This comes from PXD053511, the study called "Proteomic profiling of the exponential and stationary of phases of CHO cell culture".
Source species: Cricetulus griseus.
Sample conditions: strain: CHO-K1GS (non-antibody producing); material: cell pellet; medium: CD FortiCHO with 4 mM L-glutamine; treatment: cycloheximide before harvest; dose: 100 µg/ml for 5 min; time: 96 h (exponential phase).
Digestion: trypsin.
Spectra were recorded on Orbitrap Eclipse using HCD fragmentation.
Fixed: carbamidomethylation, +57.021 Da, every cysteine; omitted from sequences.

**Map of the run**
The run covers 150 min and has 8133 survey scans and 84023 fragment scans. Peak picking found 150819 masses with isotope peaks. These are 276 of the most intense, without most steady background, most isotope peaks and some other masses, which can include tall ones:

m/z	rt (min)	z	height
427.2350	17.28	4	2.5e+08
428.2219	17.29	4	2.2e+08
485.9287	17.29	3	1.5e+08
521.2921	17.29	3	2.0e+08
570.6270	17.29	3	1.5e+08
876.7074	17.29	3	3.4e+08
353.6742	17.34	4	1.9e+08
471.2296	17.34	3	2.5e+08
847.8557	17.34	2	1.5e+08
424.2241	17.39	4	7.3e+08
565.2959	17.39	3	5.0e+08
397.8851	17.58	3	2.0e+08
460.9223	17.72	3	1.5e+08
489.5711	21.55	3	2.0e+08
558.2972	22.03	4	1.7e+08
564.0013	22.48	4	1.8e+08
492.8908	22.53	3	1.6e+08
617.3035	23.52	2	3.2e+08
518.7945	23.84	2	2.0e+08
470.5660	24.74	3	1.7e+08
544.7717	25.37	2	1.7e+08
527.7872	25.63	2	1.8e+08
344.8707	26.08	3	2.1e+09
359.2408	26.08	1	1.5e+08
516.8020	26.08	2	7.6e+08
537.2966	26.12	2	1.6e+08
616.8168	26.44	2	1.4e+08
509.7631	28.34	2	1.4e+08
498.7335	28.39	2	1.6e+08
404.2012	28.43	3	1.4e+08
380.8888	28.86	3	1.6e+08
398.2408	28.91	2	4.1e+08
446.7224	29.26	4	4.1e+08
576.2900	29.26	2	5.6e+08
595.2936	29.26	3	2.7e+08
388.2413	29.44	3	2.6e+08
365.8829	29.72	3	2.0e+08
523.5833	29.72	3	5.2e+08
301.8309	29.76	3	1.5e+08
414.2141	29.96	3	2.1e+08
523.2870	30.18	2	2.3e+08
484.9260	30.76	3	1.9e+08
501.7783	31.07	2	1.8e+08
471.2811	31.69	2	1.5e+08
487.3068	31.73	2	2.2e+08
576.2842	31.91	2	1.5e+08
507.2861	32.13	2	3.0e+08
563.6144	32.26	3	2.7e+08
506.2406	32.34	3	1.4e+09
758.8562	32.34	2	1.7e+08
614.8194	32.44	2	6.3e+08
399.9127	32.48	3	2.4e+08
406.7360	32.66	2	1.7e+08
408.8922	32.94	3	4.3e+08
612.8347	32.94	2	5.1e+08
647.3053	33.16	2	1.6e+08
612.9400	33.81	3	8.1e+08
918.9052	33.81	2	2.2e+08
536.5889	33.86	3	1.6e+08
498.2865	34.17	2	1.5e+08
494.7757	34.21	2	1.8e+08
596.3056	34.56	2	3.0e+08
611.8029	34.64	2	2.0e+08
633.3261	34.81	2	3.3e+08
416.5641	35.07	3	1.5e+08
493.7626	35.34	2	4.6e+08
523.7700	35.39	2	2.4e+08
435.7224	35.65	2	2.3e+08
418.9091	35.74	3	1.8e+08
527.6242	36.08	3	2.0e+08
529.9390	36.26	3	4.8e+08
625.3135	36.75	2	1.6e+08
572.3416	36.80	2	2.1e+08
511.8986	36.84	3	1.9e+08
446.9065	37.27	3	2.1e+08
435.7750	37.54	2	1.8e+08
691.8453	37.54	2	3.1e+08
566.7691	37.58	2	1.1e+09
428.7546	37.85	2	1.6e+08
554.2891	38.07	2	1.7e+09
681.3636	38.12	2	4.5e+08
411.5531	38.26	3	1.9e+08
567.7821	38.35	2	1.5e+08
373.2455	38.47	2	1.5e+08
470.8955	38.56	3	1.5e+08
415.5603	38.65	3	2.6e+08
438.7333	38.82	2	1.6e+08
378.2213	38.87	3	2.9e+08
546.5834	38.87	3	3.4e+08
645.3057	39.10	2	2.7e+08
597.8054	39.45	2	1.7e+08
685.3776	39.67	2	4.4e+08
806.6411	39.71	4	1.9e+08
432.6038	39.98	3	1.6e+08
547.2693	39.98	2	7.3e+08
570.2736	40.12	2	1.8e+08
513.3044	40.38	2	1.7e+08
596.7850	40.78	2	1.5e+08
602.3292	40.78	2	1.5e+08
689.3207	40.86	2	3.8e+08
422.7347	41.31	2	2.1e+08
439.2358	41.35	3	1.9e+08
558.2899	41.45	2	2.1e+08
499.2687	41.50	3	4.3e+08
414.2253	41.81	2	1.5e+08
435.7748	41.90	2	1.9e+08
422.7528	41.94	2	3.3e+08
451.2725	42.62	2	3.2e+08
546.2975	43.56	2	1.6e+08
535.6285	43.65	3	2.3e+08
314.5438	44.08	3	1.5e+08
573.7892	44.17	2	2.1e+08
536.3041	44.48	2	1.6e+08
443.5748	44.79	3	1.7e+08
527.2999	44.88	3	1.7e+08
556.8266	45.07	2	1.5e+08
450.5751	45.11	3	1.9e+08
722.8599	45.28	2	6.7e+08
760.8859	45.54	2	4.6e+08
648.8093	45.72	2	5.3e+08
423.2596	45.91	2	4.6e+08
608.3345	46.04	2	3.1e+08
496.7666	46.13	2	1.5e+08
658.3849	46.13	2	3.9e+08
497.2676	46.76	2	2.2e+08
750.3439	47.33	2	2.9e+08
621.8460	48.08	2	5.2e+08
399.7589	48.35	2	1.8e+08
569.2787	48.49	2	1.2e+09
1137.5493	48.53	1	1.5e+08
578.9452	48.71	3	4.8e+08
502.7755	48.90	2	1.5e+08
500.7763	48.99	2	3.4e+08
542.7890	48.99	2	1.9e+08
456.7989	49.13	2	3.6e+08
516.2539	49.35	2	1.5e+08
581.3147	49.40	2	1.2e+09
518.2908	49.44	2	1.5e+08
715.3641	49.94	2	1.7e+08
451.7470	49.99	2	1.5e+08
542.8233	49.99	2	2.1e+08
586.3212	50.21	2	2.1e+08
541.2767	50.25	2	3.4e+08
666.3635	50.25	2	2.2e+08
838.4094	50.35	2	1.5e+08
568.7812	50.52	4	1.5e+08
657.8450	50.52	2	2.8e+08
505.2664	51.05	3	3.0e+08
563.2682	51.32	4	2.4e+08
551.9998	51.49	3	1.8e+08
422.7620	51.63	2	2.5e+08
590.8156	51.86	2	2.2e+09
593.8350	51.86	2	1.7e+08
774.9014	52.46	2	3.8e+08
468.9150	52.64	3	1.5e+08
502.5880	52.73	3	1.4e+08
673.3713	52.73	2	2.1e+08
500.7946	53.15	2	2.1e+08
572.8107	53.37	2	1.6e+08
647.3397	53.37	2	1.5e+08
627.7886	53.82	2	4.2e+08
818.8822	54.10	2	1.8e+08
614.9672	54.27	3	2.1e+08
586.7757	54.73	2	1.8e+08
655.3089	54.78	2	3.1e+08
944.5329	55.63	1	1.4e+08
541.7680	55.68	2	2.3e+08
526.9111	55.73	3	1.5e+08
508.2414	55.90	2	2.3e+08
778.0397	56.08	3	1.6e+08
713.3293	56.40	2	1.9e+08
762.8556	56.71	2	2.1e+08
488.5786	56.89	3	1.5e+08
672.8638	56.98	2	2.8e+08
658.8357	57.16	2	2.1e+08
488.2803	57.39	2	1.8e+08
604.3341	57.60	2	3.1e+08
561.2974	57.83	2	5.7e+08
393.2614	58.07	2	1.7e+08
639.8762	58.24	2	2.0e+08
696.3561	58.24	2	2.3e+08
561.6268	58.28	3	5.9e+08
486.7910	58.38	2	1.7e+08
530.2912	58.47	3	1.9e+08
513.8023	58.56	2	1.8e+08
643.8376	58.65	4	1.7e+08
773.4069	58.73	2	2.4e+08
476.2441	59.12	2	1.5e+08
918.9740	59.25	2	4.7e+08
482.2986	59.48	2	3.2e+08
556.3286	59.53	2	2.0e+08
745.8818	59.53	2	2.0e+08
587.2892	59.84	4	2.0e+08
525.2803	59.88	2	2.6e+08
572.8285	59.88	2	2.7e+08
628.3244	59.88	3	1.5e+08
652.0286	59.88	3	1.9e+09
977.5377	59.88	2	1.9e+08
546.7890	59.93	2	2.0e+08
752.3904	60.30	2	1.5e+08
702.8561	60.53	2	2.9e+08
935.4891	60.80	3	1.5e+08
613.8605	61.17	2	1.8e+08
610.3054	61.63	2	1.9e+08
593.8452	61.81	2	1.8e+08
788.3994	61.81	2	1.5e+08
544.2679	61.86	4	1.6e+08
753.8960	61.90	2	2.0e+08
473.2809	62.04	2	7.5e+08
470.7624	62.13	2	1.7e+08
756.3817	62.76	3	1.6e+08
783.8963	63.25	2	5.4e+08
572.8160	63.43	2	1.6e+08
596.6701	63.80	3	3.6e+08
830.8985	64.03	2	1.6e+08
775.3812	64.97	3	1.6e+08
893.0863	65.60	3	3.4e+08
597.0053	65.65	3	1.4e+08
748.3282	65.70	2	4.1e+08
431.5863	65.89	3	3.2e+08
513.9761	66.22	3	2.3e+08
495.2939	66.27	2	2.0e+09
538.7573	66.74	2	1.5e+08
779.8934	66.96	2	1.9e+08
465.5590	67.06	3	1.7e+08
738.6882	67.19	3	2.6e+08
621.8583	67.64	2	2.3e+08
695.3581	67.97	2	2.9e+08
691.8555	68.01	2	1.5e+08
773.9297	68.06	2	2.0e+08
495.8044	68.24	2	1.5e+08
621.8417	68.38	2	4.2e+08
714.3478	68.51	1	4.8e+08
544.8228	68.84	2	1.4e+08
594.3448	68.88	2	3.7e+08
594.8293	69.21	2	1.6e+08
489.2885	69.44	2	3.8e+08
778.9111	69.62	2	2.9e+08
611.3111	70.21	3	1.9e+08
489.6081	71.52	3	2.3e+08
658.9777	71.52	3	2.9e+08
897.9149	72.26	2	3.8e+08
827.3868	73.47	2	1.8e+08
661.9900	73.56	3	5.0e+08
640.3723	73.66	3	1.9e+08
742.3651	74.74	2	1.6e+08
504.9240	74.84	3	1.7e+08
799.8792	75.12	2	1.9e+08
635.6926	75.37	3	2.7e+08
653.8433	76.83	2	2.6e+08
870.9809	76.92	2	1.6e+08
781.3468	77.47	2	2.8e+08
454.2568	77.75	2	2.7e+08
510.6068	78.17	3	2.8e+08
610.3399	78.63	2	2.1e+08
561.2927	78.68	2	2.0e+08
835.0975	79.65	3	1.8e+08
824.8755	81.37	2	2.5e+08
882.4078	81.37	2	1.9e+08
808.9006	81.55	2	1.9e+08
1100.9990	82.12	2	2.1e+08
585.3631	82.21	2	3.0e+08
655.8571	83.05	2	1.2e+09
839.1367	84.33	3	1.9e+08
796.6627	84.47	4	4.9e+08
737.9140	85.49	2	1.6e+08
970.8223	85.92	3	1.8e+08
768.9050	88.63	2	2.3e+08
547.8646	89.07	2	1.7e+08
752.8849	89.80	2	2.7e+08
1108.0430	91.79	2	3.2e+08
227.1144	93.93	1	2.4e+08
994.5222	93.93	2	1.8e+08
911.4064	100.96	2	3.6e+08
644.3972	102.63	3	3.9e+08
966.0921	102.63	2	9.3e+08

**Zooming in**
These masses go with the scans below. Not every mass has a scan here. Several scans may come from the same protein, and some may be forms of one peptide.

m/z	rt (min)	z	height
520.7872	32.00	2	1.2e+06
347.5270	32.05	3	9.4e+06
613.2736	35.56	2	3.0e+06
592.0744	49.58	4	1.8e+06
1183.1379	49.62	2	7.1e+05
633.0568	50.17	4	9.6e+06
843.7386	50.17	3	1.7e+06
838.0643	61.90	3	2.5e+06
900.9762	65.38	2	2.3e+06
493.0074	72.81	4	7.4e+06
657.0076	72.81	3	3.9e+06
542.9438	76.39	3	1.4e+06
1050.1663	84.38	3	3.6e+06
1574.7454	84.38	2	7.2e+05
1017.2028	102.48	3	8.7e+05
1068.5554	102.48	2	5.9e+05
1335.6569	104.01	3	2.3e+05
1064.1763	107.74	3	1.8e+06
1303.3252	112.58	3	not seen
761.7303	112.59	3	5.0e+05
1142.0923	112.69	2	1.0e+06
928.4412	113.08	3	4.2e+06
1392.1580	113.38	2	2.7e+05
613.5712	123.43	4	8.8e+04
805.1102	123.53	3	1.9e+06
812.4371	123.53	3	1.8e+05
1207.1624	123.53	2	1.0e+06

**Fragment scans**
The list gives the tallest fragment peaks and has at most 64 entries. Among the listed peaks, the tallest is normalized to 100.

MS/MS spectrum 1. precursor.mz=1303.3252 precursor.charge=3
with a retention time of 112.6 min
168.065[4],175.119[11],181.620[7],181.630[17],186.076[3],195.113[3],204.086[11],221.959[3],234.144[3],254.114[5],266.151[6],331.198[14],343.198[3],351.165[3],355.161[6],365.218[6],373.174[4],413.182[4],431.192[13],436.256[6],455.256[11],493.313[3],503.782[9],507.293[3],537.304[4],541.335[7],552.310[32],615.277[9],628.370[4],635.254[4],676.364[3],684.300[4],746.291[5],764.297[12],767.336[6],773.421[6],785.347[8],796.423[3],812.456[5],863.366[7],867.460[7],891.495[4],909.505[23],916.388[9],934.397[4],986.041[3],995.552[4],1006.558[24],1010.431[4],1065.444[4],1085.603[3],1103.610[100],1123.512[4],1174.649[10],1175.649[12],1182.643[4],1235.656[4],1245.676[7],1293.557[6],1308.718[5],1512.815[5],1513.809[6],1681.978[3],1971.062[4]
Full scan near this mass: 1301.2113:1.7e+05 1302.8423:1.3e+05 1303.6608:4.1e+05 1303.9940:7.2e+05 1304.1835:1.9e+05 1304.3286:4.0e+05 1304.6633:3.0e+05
Best match: (-17.03)-QAFTPSSTMMEVFLQEKPPAVATSTAAPPPPSSPLPSK
Confidence: 90%
Next best: nothing close
Ion assignments: 195.113 (int PP), 234.144 (y2), 266.151 (int PPA), 331.198 (y3), 343.198 (int AVAT), 365.218 (int PPAV), 373.174 (int TPSS), 413.182 (b4-H2O), 431.192 (b4), 436.256 (int PPAVA), 455.256 (y9²⁺), 503.782 (y10²⁺), 537.304 (int PPAVAT), 541.335 (y5), 552.310 (y11²⁺), 615.277 (b6), 628.370 (y6), 635.254 (int PSSTMM), 684.300 (b7-H2O), 785.347 (b8-H2O), 812.456 (y8), 891.495 (y9-H2O), 909.505 (y9), 916.388 (b9-H2O), 934.397 (b9), 1006.558 (y10), 1065.444 (b10), 1085.603 (y11-H2O), 1103.610 (y11), 1174.649 (y12), 1175.649 (y12 iso1), 1245.676 (y13), 1293.557 (b12)

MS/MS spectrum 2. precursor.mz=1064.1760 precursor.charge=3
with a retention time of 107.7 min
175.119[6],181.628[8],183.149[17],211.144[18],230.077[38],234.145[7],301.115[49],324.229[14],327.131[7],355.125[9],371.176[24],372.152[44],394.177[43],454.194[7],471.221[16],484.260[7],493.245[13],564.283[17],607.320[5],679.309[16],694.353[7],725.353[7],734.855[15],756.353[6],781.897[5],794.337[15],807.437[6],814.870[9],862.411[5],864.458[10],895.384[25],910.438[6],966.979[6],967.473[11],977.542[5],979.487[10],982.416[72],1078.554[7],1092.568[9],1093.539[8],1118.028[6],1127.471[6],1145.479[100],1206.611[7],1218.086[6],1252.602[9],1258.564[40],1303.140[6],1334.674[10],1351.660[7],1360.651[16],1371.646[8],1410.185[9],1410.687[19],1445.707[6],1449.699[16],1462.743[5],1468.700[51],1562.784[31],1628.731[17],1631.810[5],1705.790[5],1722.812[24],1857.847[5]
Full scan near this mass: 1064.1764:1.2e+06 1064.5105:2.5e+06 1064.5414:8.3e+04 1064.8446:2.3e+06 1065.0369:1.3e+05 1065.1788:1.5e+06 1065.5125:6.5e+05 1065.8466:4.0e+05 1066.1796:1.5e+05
Best match: DNAAVDGISLHLQDICPLLYSTDDAVCSK
Confidence: 99%
Next best: nothing close
Ion assignments: 183.149 (int PL-CO), 211.144 (int PL), 230.077 (b2), 234.145 (y2), 301.115 (b3), 324.229 (int PLL), 355.125 (b4-NH3), 371.176 (int ICP), 372.152 (b4), 394.177 (y3), 454.194 (b5-NH3), 471.221 (b5), 484.260 (int ICPL), 493.245 (y4), 564.283 (y5), 679.309 (y6), 725.353 (b14²⁺), 734.855 (y13²⁺), 756.353 (b8), 781.897 (b15²⁺), 794.337 (y7), 814.870 (y14²⁺), 862.411 (y15-H2O²⁺), 895.384 (y8), 910.438 (b17²⁺), 966.979 (b18²⁺), 967.473 (b18²⁺ iso1), 982.416 (y9), 1093.539 (b11), 1118.028 (y19²⁺), 1127.471 (y10-H2O), 1145.479 (y10), 1206.611 (b12), 1218.086 (y21²⁺), 1258.564 (y11), 1303.140 (y23²⁺), 1334.674 (b13), 1360.651 (y24²⁺), 1371.646 (y12), 1410.185 (y25²⁺), 1410.687 (y25²⁺ iso1), 1445.707 (y26²⁺), 1449.699 (b14), 1468.700 (y13), 1562.784 (b15), 1628.731 (y14), 1705.790 (b16-NH3), 1722.812 (b16)

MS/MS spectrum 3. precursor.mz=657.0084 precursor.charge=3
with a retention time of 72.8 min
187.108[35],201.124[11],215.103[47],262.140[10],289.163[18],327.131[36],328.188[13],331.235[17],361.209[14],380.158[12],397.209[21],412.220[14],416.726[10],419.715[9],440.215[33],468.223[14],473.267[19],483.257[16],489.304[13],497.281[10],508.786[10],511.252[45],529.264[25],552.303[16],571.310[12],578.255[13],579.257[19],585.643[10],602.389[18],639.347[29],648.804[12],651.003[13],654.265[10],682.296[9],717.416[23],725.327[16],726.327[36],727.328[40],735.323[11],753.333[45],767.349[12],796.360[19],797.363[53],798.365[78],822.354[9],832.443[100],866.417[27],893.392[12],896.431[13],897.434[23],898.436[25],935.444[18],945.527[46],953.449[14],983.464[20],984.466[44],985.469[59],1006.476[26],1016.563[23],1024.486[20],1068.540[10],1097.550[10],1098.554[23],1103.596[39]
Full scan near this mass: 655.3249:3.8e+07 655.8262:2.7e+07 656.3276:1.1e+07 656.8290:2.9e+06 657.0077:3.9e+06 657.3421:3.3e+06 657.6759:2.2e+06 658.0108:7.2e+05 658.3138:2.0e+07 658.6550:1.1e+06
Best match: VDGHSWALSAIDDLKVDK
Confidence: 99%
Next best: nothing close
Ion assignments: 187.108 (a2), 201.124 (int LS), 215.103 (b2), 262.140 (y2), 361.209 (y3), 416.726 (y7²⁺), 468.223 (b9-H2O²⁺), 473.267 (y8²⁺), 489.304 (y4), 508.786 (y9²⁺), 552.303 (y10²⁺), 585.643 (y16³⁺), 602.389 (y5), 651.003 (precursor-H2O³⁺), 682.296 (b6), 717.416 (y6), 735.323 (b7-H2O), 753.333 (b7), 832.443 (y7), 866.417 (b8), 935.444 (b9-H2O), 945.527 (y8), 953.449 (b9), 1006.476 (b10-H2O), 1016.563 (y9), 1024.486 (b10), 1103.596 (y10)

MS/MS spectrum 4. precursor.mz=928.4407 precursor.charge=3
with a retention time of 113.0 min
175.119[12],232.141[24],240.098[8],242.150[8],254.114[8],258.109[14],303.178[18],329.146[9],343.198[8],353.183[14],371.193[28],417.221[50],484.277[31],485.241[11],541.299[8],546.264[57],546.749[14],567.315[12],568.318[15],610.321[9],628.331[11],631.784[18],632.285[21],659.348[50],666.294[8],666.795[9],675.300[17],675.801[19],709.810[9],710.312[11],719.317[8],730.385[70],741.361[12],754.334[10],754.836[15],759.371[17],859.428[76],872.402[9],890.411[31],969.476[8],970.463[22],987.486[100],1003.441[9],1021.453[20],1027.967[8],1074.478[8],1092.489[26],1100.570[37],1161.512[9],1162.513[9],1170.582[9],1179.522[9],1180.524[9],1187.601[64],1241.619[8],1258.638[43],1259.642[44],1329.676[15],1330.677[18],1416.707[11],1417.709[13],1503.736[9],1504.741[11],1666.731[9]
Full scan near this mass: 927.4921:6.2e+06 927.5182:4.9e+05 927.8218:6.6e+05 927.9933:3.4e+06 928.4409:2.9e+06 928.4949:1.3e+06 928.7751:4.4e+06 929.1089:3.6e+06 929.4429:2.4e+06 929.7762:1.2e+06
Best match: PSSVLGSMMMASTSSAASLQEALENAGR
Confidence: 99%
Next best: nothing close
Ion assignments: 175.119 (y1), 232.141 (y2), 240.098 (int QE-H2O), 242.150 (int LQ), 254.114 (b3-H2O), 258.109 (int QE), 303.178 (y3), 329.146 (int QEA), 343.198 (a4), 353.183 (b4-H2O), 371.193 (b4), 417.221 (y4), 484.277 (b5), 485.241 (y9-H2O²⁺), 541.299 (b6), 546.264 (y5), 610.321 (b7-H2O), 628.331 (b7), 659.348 (y6), 730.385 (y7), 741.361 (b8-H2O), 759.371 (b8), 859.428 (y8), 872.402 (b9-H2O), 890.411 (b9), 969.476 (y9-H2O), 970.463 (y9-NH3), 987.486 (y9), 1003.441 (b10-H2O), 1021.453 (b10), 1074.478 (b11-H2O), 1092.489 (b11), 1100.570 (y10), 1161.512 (b12-H2O), 1162.513 (b12-H2O iso1), 1170.582 (y11-NH3), 1179.522 (b12), 1180.524 (b12 iso1), 1187.601 (y11), 1241.619 (y12-NH3), 1258.638 (y12), 1259.642 (y12 iso1), 1329.676 (y13), 1330.677 (y13 iso1), 1416.707 (y14), 1417.709 (y14 iso1), 1503.736 (y15), 1504.741 (y15 iso1)

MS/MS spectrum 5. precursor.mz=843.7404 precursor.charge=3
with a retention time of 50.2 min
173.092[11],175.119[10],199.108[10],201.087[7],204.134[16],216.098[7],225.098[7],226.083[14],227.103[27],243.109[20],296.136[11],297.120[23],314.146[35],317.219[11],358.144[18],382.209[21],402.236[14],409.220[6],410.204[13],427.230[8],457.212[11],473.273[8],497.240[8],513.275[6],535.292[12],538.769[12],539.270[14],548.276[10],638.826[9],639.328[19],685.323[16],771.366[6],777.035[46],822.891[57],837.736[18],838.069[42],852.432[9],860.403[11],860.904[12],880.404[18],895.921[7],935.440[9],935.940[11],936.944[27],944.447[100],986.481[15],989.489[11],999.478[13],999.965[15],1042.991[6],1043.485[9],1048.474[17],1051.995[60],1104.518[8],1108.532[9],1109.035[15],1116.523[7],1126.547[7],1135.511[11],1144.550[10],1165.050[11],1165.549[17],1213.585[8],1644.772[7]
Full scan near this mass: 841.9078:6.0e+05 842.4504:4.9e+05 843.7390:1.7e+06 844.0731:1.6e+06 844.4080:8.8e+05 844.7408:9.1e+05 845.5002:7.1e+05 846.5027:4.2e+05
Best match: QNAISQPASGNTFSHHSMVSMLGK
Confidence: 99%
Next best: nothing close
Ion assignments: 204.134 (y2), 216.098 (int SQ), 225.098 (b2-H2O), 226.083 (b2-NH3), 243.109 (b2), 296.136 (b3-H2O), 297.120 (b3-NH3), 314.146 (b3), 317.219 (y3), 409.220 (b4-H2O), 410.204 (b4-NH3), 427.230 (b4), 497.240 (b5-NH3), 535.292 (y5), 837.736 (precursor-H2O³⁺), 838.069 (precursor-NH3³⁺), 852.432 (y8), 860.403 (y16²⁺), 860.904 (y16²⁺ iso1), 895.921 (y17²⁺), 935.440 (y18-H2O²⁺), 935.940 (y18-NH3²⁺), 944.447 (y18²⁺), 989.489 (y9), 999.478 (y19-H2O²⁺), 999.965 (y19-NH3²⁺), 1042.991 (y20-H2O²⁺), 1043.485 (y20-NH3²⁺), 1051.995 (y20²⁺), 1108.532 (y21²⁺), 1109.035 (y21²⁺ iso1), 1126.547 (y10), 1213.585 (y11)

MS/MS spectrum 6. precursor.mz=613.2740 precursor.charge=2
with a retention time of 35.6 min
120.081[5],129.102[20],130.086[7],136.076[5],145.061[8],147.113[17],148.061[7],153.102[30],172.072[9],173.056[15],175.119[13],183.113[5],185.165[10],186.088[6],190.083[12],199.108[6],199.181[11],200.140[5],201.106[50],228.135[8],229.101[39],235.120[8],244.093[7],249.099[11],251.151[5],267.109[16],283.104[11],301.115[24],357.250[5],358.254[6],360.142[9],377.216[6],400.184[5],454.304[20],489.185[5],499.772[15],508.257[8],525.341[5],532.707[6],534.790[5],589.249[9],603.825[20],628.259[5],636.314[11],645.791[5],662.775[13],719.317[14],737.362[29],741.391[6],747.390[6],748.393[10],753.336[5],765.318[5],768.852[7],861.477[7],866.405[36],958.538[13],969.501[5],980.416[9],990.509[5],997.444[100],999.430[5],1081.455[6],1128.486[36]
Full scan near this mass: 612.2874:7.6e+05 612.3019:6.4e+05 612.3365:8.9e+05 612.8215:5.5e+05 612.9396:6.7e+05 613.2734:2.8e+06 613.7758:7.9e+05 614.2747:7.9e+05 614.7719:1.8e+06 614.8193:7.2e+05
Best match: PMMETQMTTR
Confidence: 99%
Next best: nothing close
Ion assignments: 175.119 (y1), 201.106 (a2), 229.101 (b2), 360.142 (b3), 377.216 (y3), 489.185 (b4), 508.257 (y4), 636.314 (y5), 737.362 (y6), 866.405 (y7), 980.416 (y8-NH3), 997.444 (y8), 1128.486 (y9)

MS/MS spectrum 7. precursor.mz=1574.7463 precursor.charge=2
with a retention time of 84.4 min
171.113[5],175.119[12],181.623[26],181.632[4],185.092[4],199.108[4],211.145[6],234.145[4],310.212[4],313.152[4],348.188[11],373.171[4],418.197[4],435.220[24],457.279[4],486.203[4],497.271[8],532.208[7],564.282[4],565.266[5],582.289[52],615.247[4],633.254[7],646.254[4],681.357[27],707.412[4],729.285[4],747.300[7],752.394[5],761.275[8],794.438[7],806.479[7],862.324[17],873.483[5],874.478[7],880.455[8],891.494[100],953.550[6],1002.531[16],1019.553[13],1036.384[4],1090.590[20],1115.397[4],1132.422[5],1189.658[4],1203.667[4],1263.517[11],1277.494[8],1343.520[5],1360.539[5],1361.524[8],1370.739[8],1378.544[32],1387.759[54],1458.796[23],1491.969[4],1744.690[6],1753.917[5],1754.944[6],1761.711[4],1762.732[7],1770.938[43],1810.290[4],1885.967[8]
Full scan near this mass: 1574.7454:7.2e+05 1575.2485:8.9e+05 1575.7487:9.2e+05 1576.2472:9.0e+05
Best match: TPSSMENDSSNLDPSQAPSLAQPLVFSNSK
Confidence: 99%
Next best: nothing close
Ion assignments: 171.113 (a2), 185.092 (int PS), 199.108 (b2), 211.145 (int PL), 234.145 (y2), 310.212 (int PLV), 313.152 (int PSQ), 348.188 (y3), 373.171 (b4), 418.197 (y4-NH3), 435.220 (y4), 457.279 (int PLVF), 486.203 (b5-H2O), 497.271 (int PSLAQ), 532.208 (int PSSME), 564.282 (y5-H2O), 565.266 (y5-NH3), 582.289 (y5), 615.247 (b6-H2O), 633.254 (b6), 646.254 (int PSSMEN), 681.357 (y6), 729.285 (b7-H2O), 747.300 (b7), 794.438 (y7), 862.324 (b8), 873.483 (y8-H2O), 891.494 (y8), 1002.531 (y9-NH3), 1019.553 (y9), 1036.384 (b10), 1090.590 (y10), 1132.422 (b11-H2O), 1203.667 (y11), 1263.517 (b12), 1360.539 (b13-H2O), 1361.524 (b13-NH3), 1370.739 (y13-NH3), 1378.544 (b13), 1387.759 (y13), 1458.796 (y14), 1744.690 (b17-NH3), 1753.917 (y17-NH3), 1761.711 (b17), 1770.938 (y17), 1885.967 (y18)

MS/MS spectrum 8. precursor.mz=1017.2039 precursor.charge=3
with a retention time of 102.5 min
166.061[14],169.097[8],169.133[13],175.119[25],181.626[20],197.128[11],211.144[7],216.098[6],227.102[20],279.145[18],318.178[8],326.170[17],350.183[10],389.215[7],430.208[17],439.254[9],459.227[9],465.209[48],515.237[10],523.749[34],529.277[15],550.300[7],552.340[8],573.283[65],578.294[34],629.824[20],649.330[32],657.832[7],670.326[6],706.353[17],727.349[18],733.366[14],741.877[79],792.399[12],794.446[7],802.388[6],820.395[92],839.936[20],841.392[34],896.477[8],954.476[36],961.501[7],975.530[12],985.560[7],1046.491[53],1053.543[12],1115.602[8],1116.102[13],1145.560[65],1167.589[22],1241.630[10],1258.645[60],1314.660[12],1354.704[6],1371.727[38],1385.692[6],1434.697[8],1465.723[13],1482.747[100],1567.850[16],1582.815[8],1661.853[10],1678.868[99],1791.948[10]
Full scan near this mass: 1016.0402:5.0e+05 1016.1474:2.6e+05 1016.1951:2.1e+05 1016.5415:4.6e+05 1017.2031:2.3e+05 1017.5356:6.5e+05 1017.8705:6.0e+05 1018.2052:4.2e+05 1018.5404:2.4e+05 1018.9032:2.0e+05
Best match: no confident match

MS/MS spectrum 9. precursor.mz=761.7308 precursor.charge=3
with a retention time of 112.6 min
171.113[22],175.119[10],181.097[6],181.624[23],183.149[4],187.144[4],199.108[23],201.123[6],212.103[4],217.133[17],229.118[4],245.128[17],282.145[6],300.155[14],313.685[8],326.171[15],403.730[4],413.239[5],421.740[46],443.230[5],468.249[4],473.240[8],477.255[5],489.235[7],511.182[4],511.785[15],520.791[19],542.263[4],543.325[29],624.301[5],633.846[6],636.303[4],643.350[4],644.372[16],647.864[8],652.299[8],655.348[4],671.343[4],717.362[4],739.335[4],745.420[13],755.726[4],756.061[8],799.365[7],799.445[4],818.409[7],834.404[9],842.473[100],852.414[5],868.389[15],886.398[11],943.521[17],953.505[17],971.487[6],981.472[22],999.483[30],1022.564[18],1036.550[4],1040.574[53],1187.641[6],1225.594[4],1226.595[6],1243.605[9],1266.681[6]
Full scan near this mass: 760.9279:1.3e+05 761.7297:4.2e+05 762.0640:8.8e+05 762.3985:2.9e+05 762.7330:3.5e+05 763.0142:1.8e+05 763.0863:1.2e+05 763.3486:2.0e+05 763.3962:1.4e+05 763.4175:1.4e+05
Best match: FPLDYYSIPFPTPTTPLTGR
Confidence: 99%
Next best: nothing close
Ion assignments: 171.113 (int PT-CO), 175.119 (y1), 181.097 (int PT-H2O), 199.108 (int PT), 201.123 (int SI), 217.133 (a2), 229.118 (int LD), 245.128 (b2), 282.145 (int TPT-H2O), 300.155 (int TPT), 313.685 (y6-H2O²⁺), 326.171 (int PLD), 413.239 (int TTPL), 421.740 (y8²⁺), 443.230 (int PFPT), 473.240 (b4), 489.235 (int PLDY), 511.785 (y10-H2O²⁺), 520.791 (y10²⁺), 543.325 (y5), 633.846 (y12-H2O²⁺), 636.303 (b5), 644.372 (y6), 652.299 (int PLDYY), 739.335 (int PLDYYS), 745.420 (y7), 755.726 (precursor-H2O³⁺), 756.061 (precursor-H2O³⁺ iso1), 799.365 (b6), 842.473 (y8), 868.389 (b7-H2O), 886.398 (b7), 943.521 (y9), 971.487 (a8), 981.472 (b8-H2O), 999.483 (b8), 1022.564 (y10-H2O), 1040.574 (y10), 1187.641 (y11), 1225.594 (b10-H2O), 1226.595 (b10-H2O iso1), 1243.605 (b10), 1266.681 (y12-H2O)

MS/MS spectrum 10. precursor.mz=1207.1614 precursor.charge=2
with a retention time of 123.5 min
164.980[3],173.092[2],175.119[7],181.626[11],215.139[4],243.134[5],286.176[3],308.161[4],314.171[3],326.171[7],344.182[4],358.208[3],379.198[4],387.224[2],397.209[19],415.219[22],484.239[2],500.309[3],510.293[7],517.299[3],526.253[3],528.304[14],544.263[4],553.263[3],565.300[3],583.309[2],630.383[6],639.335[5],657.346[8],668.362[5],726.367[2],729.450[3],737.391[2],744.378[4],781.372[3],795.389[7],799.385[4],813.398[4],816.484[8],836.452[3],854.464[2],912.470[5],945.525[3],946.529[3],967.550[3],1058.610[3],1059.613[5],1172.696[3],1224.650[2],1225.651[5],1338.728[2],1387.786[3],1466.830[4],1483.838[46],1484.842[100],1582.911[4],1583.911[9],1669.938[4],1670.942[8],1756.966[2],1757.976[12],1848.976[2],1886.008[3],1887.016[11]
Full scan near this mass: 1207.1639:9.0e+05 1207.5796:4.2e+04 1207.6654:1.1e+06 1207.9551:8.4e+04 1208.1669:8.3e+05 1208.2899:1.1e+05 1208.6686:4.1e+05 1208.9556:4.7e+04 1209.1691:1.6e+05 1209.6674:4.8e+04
Best match: EITAIESSVPSQLLESVLQELK
Confidence: 99%
Next best: nothing close
Ion assignments: 173.092 (int TA), 215.139 (a2), 243.134 (b2), 286.176 (int ITA), 314.171 (int AIE), 326.171 (b3-H2O), 344.182 (b3), 387.224 (a4), 397.209 (b4-H2O), 415.219 (b4), 500.309 (a5), 510.293 (b5-H2O), 517.299 (y4), 528.304 (b5), 630.383 (y5), 639.335 (b6-H2O), 657.346 (b6), 668.362 (int PSQLLE), 726.367 (b7-H2O), 729.450 (y6), 744.378 (b7), 813.398 (b8-H2O), 816.484 (y7), 912.470 (b9-H2O), 945.525 (y8), 946.529 (y8 iso1), 1058.610 (y9), 1483.838 (y13), 1582.911 (y14), 1669.938 (y15), 1756.966 (y16), 1886.008 (y17)

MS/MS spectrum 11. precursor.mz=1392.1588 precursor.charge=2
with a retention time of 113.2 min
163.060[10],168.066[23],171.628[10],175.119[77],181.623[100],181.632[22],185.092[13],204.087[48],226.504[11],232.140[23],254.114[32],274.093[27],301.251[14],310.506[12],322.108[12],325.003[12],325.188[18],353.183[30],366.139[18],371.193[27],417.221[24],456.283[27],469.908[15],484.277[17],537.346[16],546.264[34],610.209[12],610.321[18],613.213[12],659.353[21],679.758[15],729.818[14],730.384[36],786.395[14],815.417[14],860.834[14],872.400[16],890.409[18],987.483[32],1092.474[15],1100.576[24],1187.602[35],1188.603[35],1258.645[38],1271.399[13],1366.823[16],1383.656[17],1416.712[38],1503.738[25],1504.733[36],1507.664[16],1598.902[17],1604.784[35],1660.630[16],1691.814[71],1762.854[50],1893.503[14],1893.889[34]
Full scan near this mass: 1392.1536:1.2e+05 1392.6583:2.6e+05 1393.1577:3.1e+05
The same neutral mass as scan 4, at another charge and at about the same time. The peaks in common include scan 4's y6, y7, y9, y10, y11, y12, y14 and y15.
Best match: PSSVLGSMMMASTSSAASLQEALENAGR
Confidence: 99%
Next best: nothing close
Ion assignments: 175.119 (y1), 185.092 (b2), 232.140 (y2), 254.114 (b3-H2O), 353.183 (b4-H2O), 371.193 (b4), 417.221 (y4), 456.283 (a5), 484.277 (b5), 546.264 (y5), 610.321 (b7-H2O), 659.353 (y6), 730.384 (y7), 872.400 (b9-H2O), 890.409 (b9), 987.483 (y9), 1100.576 (y10), 1187.602 (y11), 1188.603 (y11 iso1), 1258.645 (y12), 1383.656 (precursor-NH3²⁺), 1416.712 (y14), 1503.738 (y15), 1504.733 (y15 iso1), 1507.664 (b16-H2O), 1604.784 (y16), 1691.814 (y17), 1762.854 (y18), 1893.889 (y19)

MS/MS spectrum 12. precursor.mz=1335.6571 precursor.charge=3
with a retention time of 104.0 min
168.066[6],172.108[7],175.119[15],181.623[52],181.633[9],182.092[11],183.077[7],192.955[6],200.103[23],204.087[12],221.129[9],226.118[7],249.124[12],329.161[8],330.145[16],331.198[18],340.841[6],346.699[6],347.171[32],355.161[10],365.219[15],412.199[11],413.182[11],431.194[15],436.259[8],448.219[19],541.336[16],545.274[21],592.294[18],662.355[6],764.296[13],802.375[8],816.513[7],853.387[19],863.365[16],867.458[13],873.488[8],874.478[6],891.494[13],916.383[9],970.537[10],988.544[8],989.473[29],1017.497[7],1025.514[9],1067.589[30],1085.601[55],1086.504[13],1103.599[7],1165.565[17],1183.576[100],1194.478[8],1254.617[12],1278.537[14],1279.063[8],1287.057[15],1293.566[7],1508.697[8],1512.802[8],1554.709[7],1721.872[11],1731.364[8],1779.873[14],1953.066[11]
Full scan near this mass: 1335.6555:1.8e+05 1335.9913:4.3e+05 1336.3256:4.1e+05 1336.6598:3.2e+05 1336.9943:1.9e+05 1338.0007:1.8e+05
Best match: QAFTPSSTMMEVFLQEKPPAVATSTAAPPPPSS(+79.97)PLPSK
Confidence: 70%
Next best: QAFTPSSTMMEVFLQEKPPAVATSTAAPPPPS(+79.97)SPLPSK - 20%
Ion assignments, taking the likeliest candidate: 172.108 (a2), 182.092 (b2-H2O), 183.077 (b2-NH3), 200.103 (b2), 221.129 (int FT-CO), 249.124 (int FT), 329.161 (b3-H2O), 330.145 (b3-NH3), 331.198 (y3), 347.171 (b3), 365.219 (int PPAV), 431.194 (b4-NH3), 436.259 (int PPAVA), 448.219 (b4), 541.336 (y5), 545.274 (b5), 592.294 (y11²⁺), 802.375 (b8-H2O), 891.494 (y9-H3PO4), 988.544 (y10-H3PO4), 989.473 (y9), 1025.514 (y21²⁺), 1085.601 (y11-H3PO4), 1165.565 (y11-H2O), 1183.576 (y11), 1194.478 (b11-NH3), 1254.617 (y12), 1293.566 (b12-NH3)

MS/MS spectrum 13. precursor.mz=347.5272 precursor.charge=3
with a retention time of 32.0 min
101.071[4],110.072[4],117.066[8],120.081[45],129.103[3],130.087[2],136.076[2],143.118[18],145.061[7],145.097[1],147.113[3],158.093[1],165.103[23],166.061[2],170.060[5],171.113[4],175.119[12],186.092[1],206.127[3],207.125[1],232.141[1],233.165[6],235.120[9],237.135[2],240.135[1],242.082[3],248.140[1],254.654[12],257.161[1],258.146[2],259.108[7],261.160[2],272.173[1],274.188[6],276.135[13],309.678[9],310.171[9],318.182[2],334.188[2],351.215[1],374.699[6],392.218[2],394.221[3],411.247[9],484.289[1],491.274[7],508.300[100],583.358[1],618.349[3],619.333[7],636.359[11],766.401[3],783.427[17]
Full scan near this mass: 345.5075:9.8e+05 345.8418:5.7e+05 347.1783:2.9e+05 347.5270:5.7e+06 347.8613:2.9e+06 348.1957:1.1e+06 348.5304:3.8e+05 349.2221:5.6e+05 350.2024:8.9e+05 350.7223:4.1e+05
Best match: SGIFQPHVR
Confidence: 99%
Next best: nothing close
Ion assignments: 101.071 (imm Q), 110.072 (imm H), 117.066 (a2), 120.081 (imm F), 143.118 (int GI-CO), 145.061 (b2), 158.093 (y1-NH3), 171.113 (int GI), 175.119 (y1), 206.127 (y3²⁺), 207.125 (int PH-CO), 233.165 (int IF-CO), 235.120 (int PH), 237.135 (int HV), 240.135 (b3-H2O), 248.140 (int FQ-CO), 254.654 (y4²⁺), 257.161 (y2-NH3), 258.146 (b3), 261.160 (int IF), 274.188 (y2), 276.135 (int FQ), 310.171 (y5-NH3²⁺), 318.182 (int GIF), 334.188 (int PHV), 392.218 (y6²⁺), 394.221 (y3-NH3), 411.247 (y3), 491.274 (y4-NH3), 508.300 (y4), 619.333 (y5-NH3), 636.359 (y5), 766.401 (y6-NH3), 783.427 (y6)

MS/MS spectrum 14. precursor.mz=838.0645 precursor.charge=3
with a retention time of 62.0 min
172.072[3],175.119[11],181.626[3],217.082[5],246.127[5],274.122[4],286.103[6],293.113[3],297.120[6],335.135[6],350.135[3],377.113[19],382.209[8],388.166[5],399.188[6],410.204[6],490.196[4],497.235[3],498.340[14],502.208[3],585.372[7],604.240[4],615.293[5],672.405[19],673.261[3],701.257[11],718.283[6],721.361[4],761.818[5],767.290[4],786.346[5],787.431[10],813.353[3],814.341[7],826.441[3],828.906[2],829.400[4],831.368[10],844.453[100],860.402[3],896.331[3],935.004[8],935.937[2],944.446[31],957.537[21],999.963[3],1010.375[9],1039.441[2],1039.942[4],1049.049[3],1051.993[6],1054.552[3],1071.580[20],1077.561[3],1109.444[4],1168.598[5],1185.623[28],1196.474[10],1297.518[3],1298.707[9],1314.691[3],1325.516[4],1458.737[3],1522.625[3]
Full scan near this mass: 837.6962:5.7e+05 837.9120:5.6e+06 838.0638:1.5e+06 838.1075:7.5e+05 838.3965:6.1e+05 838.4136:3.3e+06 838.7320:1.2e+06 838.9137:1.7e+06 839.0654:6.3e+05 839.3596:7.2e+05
Compared with scan 5, the neutral mass is about 17.03 Da lighter. Shared peaks include that scan's y16²⁺, y18²⁺ and y20²⁺. Shifted by that mass: that scan's b3 to 297.120, b4 to 410.204.
Best match: (-17.03)-QNAISQPASGNTFSHHSMVSMLGK
Confidence: 60%
Next best: nothing close
Ion assignments: 297.120 (b3), 382.209 (a4), 410.204 (b4), 497.235 (b5), 860.402 (y16²⁺), 935.937 (y18-NH3²⁺), 944.446 (y18²⁺), 999.963 (y19-NH3²⁺), 1051.993 (y20²⁺)
Probable second peptide in the scan: SECLNNIGDSSPLIR [z=2] - 175.119 (y1), 217.082 (b2), 377.113 (b3), 490.196 (b4), 498.340 (y4), 585.372 (y5), 604.240 (b5), 672.405 (y6), 718.283 (b6), 787.431 (y7), 831.368 (b7), 844.453 (y8), 957.537 (y9), 1071.580 (y10), 1185.623 (y11), 1298.707 (y12), 1458.737 (y13)

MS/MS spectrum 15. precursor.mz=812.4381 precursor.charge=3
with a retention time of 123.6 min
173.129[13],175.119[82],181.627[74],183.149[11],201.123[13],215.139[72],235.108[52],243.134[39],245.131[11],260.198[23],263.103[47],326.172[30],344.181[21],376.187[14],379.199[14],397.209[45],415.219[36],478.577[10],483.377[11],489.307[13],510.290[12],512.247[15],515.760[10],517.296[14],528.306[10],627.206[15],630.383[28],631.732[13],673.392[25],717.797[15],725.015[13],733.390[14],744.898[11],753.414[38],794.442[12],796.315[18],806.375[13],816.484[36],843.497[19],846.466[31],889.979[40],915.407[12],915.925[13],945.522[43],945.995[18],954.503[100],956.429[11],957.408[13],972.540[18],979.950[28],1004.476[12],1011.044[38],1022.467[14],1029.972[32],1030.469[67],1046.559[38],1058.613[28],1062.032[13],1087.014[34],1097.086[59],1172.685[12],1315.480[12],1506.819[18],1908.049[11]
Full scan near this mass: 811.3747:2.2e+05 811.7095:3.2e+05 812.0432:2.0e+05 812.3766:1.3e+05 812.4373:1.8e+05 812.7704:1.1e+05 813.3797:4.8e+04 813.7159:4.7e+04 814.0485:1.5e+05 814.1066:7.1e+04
Best match: unassigned

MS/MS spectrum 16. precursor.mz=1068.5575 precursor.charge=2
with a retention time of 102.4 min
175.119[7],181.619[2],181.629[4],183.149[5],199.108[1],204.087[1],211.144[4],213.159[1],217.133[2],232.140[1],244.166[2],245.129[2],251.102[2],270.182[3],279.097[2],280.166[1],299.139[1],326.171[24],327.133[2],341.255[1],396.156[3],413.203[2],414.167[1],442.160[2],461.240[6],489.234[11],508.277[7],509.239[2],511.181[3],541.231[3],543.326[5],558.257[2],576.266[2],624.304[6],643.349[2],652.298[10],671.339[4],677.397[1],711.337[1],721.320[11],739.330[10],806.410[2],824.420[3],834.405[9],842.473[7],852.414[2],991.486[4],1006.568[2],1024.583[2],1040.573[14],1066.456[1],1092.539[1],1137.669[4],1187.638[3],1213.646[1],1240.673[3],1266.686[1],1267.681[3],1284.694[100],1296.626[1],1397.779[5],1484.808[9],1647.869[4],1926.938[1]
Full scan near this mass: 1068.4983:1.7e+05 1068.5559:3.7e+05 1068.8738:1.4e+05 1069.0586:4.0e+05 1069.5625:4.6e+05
Against scan 9, this peptide measures about 147.07 Da lighter. The peaks in common include that scan's y1, y5, y8, y10 and y11. Moved by the same mass: scan 9's b4 to 326.171 (b3 here), b5 to 489.234 (b4 here), b6 to 652.298 (b5 here), b7 to 739.330 (b6 here), b8 to 852.414 (b7 here).
Best match: PLDYYSIPFPTPTTPLTGR
Confidence: 99%
Next best: nothing close
Ion assignments: 175.119 (y1), 183.149 (a2), 199.108 (int PT), 211.144 (b2), 217.133 (int PF-CO), 232.140 (y2), 245.129 (int PF), 251.102 (int YS), 279.097 (int DY), 299.139 (int YY-CO), 326.171 (b3), 327.133 (int YY), 396.156 (int YYS-H2O), 414.167 (int YYS), 442.160 (int DYY), 461.240 (a4), 489.234 (b4), 543.326 (y5), 624.304 (a5), 652.298 (b5), 711.337 (a6), 721.320 (b6-H2O), 739.330 (b6), 824.420 (a7), 834.405 (b7-H2O), 842.473 (y8), 852.414 (b7), 1040.573 (y10), 1187.638 (y11), 1266.686 (y12-H2O), 1284.694 (y12), 1397.779 (y13), 1484.808 (y14), 1647.869 (y15)

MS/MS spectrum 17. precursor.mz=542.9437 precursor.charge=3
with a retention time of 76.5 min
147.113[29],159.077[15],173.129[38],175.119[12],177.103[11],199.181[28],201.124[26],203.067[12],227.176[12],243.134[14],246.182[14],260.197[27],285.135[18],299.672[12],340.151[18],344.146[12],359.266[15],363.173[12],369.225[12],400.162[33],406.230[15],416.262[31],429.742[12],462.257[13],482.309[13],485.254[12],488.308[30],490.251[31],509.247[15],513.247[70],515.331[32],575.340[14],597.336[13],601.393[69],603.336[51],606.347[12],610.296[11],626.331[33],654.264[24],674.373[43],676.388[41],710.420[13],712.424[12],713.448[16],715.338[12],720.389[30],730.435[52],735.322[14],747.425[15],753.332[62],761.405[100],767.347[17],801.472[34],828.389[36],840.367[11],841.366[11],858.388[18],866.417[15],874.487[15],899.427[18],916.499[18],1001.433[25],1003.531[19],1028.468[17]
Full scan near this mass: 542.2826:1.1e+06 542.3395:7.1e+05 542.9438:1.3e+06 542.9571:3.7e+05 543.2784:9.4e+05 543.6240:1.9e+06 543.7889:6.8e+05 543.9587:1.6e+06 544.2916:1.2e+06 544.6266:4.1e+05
Against scan 3, the neutral mass is about 342.19 Da lighter. Recurring here: that scan's b7 and b8. Shifted by that mass: that scan's y4 to 147.113 (y1 here), y5 to 260.197 (y2 here), y7 to 490.251 (y4 here), y8 to 603.336 (y5 here), y9 to 674.373 (y6 here).
Best match: VDGHSWALSAIDDLK
Confidence: 99%
Next best: nothing close
Ion assignments: 147.113 (y1), 260.197 (y2), 344.146 (int IDD), 490.251 (y4), 603.336 (y5), 674.373 (y6), 735.322 (b7-H2O), 753.332 (b7), 761.405 (y7), 866.417 (b8), 874.487 (y8)
Probable second peptide in the scan: FHDIISDAEIEIVK [z=3] - 246.182 (y2), 285.135 (b2), 359.266 (y3), 400.162 (b3), 488.308 (y4), 513.247 (b4), 601.393 (y5), 626.331 (b5), 730.435 (y6), 801.472 (y7), 828.389 (b7), 899.427 (b8), 916.499 (y8), 1003.531 (y9), 1028.468 (b9)

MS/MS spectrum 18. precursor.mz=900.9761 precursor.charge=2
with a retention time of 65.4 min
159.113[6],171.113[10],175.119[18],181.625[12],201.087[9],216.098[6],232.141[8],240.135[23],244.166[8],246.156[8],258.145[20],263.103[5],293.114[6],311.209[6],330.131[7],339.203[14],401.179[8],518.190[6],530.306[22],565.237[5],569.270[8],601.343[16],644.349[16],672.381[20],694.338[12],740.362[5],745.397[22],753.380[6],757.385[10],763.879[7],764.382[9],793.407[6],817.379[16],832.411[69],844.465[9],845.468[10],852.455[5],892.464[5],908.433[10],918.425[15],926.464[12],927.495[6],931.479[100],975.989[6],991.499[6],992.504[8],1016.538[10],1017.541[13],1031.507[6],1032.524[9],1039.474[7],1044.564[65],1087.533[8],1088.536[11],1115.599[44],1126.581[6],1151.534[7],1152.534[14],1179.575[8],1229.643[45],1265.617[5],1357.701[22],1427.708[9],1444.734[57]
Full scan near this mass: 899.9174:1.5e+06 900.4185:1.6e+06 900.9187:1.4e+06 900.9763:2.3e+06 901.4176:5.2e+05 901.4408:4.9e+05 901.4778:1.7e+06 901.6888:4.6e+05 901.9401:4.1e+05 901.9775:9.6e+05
Best match: VASVSQNAIVCAAGNIAR
Confidence: 99%
Next best: nothing close
Ion assignments: 171.113 (b2), 175.119 (y1), 216.098 (int SQ), 240.135 (b3-H2O), 246.156 (y2), 258.145 (b3), 339.203 (b4-H2O), 401.179 (int SQNA), 530.306 (y5), 601.343 (y6), 672.381 (y7), 740.362 (b8-NH3), 757.385 (b8), 832.411 (y8), 852.455 (b9-H2O), 892.464 (precursor-NH3²⁺), 931.479 (y9), 1044.564 (y10), 1115.599 (y11), 1229.643 (y12), 1357.701 (y13), 1427.708 (y14-NH3), 1444.734 (y14)

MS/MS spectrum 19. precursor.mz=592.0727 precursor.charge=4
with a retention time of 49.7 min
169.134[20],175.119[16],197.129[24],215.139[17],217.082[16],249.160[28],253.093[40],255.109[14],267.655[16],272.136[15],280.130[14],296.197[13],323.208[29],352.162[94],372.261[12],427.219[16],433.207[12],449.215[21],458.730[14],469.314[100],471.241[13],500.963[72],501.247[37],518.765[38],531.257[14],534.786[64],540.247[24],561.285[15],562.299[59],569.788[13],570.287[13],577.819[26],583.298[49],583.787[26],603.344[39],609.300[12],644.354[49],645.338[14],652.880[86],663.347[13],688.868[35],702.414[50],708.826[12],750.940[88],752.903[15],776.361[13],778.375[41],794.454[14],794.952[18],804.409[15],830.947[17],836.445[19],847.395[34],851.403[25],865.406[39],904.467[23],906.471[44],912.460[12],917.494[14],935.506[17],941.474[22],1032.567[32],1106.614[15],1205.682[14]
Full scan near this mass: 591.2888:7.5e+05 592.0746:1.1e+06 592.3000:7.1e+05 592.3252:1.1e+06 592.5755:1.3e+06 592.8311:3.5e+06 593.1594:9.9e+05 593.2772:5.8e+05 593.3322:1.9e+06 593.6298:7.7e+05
Best match: DHVPITDSPVVVQQHMLPPKK
Confidence: 99%
Next best: nothing close
Ion assignments: 169.134 (int VP-CO), 197.129 (int VP), 215.139 (int IT), 217.082 (int TD), 253.093 (b2), 296.197 (int PVV), 323.208 (int PPK), 352.162 (b3), 372.261 (y3), 427.219 (int PITD), 433.207 (b8²⁺), 449.215 (b4), 469.314 (y4), 500.963 (y13³⁺), 562.299 (b5), 603.344 (y10²⁺), 645.338 (b6-H2O), 652.880 (y11²⁺), 663.347 (b6), 702.414 (y12²⁺), 750.940 (y13²⁺), 778.375 (b7), 794.454 (y14²⁺), 794.952 (y14²⁺ iso1), 847.395 (b8-H2O), 865.406 (b8), 1106.614 (y9), 1205.682 (y10)

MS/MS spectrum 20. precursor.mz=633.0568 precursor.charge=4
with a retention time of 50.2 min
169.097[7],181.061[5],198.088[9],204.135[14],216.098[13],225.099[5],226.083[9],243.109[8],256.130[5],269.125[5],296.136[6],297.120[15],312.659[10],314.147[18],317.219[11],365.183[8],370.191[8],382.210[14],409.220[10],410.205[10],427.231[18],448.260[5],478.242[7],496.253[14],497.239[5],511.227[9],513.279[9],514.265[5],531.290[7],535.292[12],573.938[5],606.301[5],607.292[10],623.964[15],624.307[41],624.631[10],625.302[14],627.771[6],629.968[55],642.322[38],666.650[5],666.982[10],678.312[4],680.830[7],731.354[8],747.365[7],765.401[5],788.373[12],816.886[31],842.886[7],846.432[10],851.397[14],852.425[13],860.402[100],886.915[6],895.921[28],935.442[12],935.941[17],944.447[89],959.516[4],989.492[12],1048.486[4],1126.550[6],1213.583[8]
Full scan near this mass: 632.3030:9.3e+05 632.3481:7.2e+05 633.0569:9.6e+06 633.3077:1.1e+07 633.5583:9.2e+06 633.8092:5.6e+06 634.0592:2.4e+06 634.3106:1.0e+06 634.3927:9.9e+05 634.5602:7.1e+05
The same neutral mass as scan 5, in a different charge state and at about the same time. The peaks in common include scan 5's y5, y8, y9, y10, y11, y16²⁺, y17²⁺ and y18²⁺.
Best match: QNAISQPASGNTFSHHSMVSMLGK
Confidence: 99%
Next best: nothing close
Ion assignments: 169.097 (int PA), 198.088 (int SQ-H2O), 204.135 (y2), 216.098 (int SQ), 225.099 (b2-H2O), 226.083 (b2-NH3), 243.109 (b2), 256.130 (int PAS), 296.136 (b3-H2O), 297.120 (b3-NH3), 314.147 (b3), 317.219 (y3), 409.220 (b4-H2O), 410.205 (b4-NH3), 427.231 (b4), 448.260 (y4), 496.253 (b5-H2O), 497.239 (b5-NH3), 514.265 (b5), 535.292 (y5), 573.938 (y16³⁺), 607.292 (y11²⁺), 624.307 (b6-H2O), 629.968 (y18³⁺), 642.322 (b6), 680.830 (y12²⁺), 731.354 (y13²⁺), 765.401 (y7), 788.373 (y14²⁺), 816.886 (y15²⁺), 851.397 (y16-H2O²⁺), 852.425 (y8), 860.402 (y16²⁺), 886.915 (y17-H2O²⁺), 895.921 (y17²⁺), 935.442 (y18-H2O²⁺), 935.941 (y18-NH3²⁺), 944.447 (y18²⁺), 989.492 (y9), 1126.550 (y10), 1213.583 (y11)

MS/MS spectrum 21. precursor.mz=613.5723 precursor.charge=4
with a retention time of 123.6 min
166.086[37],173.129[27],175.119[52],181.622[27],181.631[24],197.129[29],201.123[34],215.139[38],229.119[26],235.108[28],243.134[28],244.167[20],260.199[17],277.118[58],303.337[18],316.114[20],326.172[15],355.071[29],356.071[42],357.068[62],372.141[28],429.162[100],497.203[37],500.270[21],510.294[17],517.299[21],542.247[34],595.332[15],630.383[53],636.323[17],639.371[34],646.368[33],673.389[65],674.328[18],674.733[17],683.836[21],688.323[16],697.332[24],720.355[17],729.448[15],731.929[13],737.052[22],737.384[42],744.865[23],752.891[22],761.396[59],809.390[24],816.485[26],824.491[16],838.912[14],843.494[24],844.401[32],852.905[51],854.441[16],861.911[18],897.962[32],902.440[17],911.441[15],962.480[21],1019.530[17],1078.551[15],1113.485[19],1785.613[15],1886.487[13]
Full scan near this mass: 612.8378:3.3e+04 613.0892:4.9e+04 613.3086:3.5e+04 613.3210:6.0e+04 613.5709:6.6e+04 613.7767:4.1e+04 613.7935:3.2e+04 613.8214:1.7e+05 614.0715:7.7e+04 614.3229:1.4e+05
Best match: EITAIESSVPSQLLESVLQELK + a potassium ion in place of a proton (+37.956 Da) (site open)
Confidence: 40%
Next best: nothing close
Ion assignments: 215.139 (a2), 243.134 (b2), 260.199 (y2), 326.172 (b3-H2O), 500.270 (y4-NH3), 510.294 (b5-H2O), 517.299 (y4), 630.383 (y5), 729.448 (y6), 752.891 (y13-NH3²⁺), 761.396 (y13²⁺), 816.485 (y7), 854.441 (y15²⁺), 897.962 (y16²⁺), 962.480 (y17²⁺), 1078.551 (y9-H2O)

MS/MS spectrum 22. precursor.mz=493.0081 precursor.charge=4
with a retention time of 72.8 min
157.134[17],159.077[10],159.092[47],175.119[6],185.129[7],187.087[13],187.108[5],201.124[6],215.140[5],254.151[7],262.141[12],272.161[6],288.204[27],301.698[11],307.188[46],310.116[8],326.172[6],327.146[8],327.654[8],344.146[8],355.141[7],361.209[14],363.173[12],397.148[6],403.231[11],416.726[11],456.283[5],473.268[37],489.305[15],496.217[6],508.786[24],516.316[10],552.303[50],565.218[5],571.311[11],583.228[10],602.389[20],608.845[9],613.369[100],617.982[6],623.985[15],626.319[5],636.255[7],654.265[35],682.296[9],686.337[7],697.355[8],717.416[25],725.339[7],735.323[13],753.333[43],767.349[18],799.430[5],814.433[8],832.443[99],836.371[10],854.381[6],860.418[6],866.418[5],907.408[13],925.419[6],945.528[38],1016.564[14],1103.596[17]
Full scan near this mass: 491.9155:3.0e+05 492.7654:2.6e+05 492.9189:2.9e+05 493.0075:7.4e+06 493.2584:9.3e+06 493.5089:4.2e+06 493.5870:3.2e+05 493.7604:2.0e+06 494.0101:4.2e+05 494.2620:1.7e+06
Same neutral mass as scan 3, at another charge and at about the same time. The peaks in common include scan 3's y7, y7²⁺, y8, y8²⁺, y9, y9²⁺, y10 and y10²⁺.
Best match: VDGHSWALSAIDDLKVDK
Confidence: 99%
Next best: nothing close
Ion assignments: 157.134 (int AL-CO), 159.077 (int SA), 159.092 (imm W), 185.129 (int AL), 187.108 (a2), 201.124 (int LS), 254.151 (int ALS-H2O), 262.141 (y2), 272.161 (int ALS), 301.698 (y5²⁺), 310.116 (int DGH), 344.146 (int IDD), 361.209 (y3), 397.148 (int DGHS), 416.726 (y7²⁺), 456.283 (int DLKV), 473.268 (y8²⁺), 489.305 (y4), 496.217 (b5), 508.786 (y9²⁺), 552.303 (y10²⁺), 602.389 (y5), 608.845 (y11²⁺), 623.985 (y17³⁺), 682.296 (b6), 717.416 (y6), 725.339 (a7), 735.323 (b7-H2O), 753.333 (b7), 814.433 (y7-H2O), 832.443 (y7), 866.418 (b8), 945.528 (y8), 1016.564 (y9), 1103.596 (y10)

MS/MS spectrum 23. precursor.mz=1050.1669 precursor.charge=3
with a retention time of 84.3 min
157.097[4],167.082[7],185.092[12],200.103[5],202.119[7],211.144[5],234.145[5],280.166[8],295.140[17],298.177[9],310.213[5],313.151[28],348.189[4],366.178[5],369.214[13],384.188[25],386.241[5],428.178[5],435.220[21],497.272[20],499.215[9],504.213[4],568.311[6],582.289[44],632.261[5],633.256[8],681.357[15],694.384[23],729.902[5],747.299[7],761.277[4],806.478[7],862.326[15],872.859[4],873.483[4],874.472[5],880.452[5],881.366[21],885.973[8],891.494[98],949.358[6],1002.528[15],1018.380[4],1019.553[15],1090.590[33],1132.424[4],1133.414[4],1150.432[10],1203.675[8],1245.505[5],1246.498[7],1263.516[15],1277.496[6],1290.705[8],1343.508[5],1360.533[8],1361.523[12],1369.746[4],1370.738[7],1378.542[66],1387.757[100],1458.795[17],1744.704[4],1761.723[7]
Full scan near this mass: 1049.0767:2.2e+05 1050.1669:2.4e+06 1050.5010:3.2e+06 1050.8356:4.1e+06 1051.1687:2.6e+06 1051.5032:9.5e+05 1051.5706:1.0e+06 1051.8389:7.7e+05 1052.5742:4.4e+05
Same neutral mass as scan 7, in a different charge state and at about the same time. Shared peaks include scan 7's y5, y6, y8, y9, y10, y11, y13 and y14.
Best match: TPSSMENDSSNLDPSQAPSLAQPLVFSNSK
Confidence: 98%
Next best: nothing close
Ion assignments: 157.097 (int PS-CO), 167.082 (int PS-H2O), 185.092 (int PS), 200.103 (int QA), 211.144 (int PL), 234.145 (y2), 280.166 (int PSL-H2O), 295.140 (int PSQ-H2O), 298.177 (int PSL), 310.213 (int PLV), 313.151 (int PSQ), 348.189 (y3), 369.214 (int APSL), 384.188 (int PSQA), 428.178 (int DPSQ), 435.220 (y4), 497.272 (int PSLAQ), 504.213 (b5), 582.289 (y5), 633.256 (b6), 681.357 (y6), 694.384 (y13²⁺), 729.902 (y14²⁺), 747.299 (b7), 862.326 (b8), 873.483 (y8-H2O), 874.472 (y8-NH3), 885.973 (y17²⁺), 891.494 (y8), 949.358 (b9), 1002.528 (y9-NH3), 1018.380 (b10-H2O), 1019.553 (y9), 1090.590 (y10), 1132.424 (b11-H2O), 1133.414 (b11-NH3), 1150.432 (b11), 1203.675 (y11), 1245.505 (b12-H2O), 1246.498 (b12-NH3), 1263.516 (b12), 1290.705 (y12), 1360.533 (b13-H2O), 1361.523 (b13-NH3), 1369.746 (y13-H2O), 1370.738 (y13-NH3), 1378.542 (b13), 1387.757 (y13), 1458.795 (y14), 1744.704 (b17-NH3), 1761.723 (b17)

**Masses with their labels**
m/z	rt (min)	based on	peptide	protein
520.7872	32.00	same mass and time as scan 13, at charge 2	SGIFQPHVR	Nup155
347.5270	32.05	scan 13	SGIFQPHVR	Nup155
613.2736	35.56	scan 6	PMMETQMTTR	Nup155
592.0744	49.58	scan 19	DHVPITDSPVVVQQHMLPPKK	Nup155
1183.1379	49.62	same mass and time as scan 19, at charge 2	DHVPITDSPVVVQQHMLPPKK	Nup155
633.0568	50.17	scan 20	QNAISQPASGNTFSHHSMVSMLGK	Ubap2l
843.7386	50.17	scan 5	QNAISQPASGNTFSHHSMVSMLGK	Ubap2l
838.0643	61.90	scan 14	(-17.03)-QNAISQPASGNTFSHHSMVSMLGK (uncertain)	Ubap2l, if the peptide is right
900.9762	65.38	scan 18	VASVSQNAIVCAAGNIAR	Nup155
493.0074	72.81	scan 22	VDGHSWALSAIDDLKVDK	Nup155
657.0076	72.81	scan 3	VDGHSWALSAIDDLKVDK	Nup155
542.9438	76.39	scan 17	VDGHSWALSAIDDLK	Nup155
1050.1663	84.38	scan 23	TPSSMENDSSNLDPSQAPSLAQPLVFSNSK	Ubap2l
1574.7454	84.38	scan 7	TPSSMENDSSNLDPSQAPSLAQPLVFSNSK	Ubap2l
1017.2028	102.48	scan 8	unknown	-
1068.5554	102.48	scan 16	PLDYYSIPFPTPTTPLTGR	Ubap2l
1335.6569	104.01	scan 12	QAFTPSSTMMEVFLQEKPPAVATSTAAPPPPSS(+79.97)PLPSK (site uncertain)	Ubap2l
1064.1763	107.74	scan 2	DNAAVDGISLHLQDICPLLYSTDDAVCSK	Nup155
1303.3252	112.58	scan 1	(-17.03)-QAFTPSSTMMEVFLQEKPPAVATSTAAPPPPSSPLPSK	Ubap2l
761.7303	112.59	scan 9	FPLDYYSIPFPTPTTPLTGR	Ubap2l
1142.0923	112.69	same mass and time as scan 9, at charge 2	FPLDYYSIPFPTPTTPLTGR	Ubap2l
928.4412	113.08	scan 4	PSSVLGSMMMASTSSAASLQEALENAGR	Nup155
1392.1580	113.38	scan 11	PSSVLGSMMMASTSSAASLQEALENAGR	Nup155
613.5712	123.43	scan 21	EITAIESSVPSQLLESVLQELK with a potassium ion in place of a proton (+37.956 Da); the site is not settled (only a guess)	Nup155, if the peptide is right
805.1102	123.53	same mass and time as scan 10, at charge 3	EITAIESSVPSQLLESVLQELK	Nup155
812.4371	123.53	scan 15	unknown	-
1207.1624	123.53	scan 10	EITAIESSVPSQLLESVLQELK	Nup155

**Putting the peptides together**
- Scans 1, 5, 7, 9, 12, 16, 20 and 23: 5 peptides of Ubiquitin-associated protein 2-like isoform X29 (Ubap2l, A0A9J7JBD5). These scans cover residues 322-375, 453-490 and 861-880 of its 1135 residues. Scan 14 may belong here too.
- Scans 2, 3, 4, 6, 10, 11, 13, 17, 18, 19 and 22: 9 peptides of Nuclear pore complex protein Nup155 (Nup155, A0A8C2N6I4). These scans cover residues 2-29, 155-163, 316-333, 445-472, 480-500, 695-716 and 849-877 of its 1392 residues. Scan 21 may belong here too.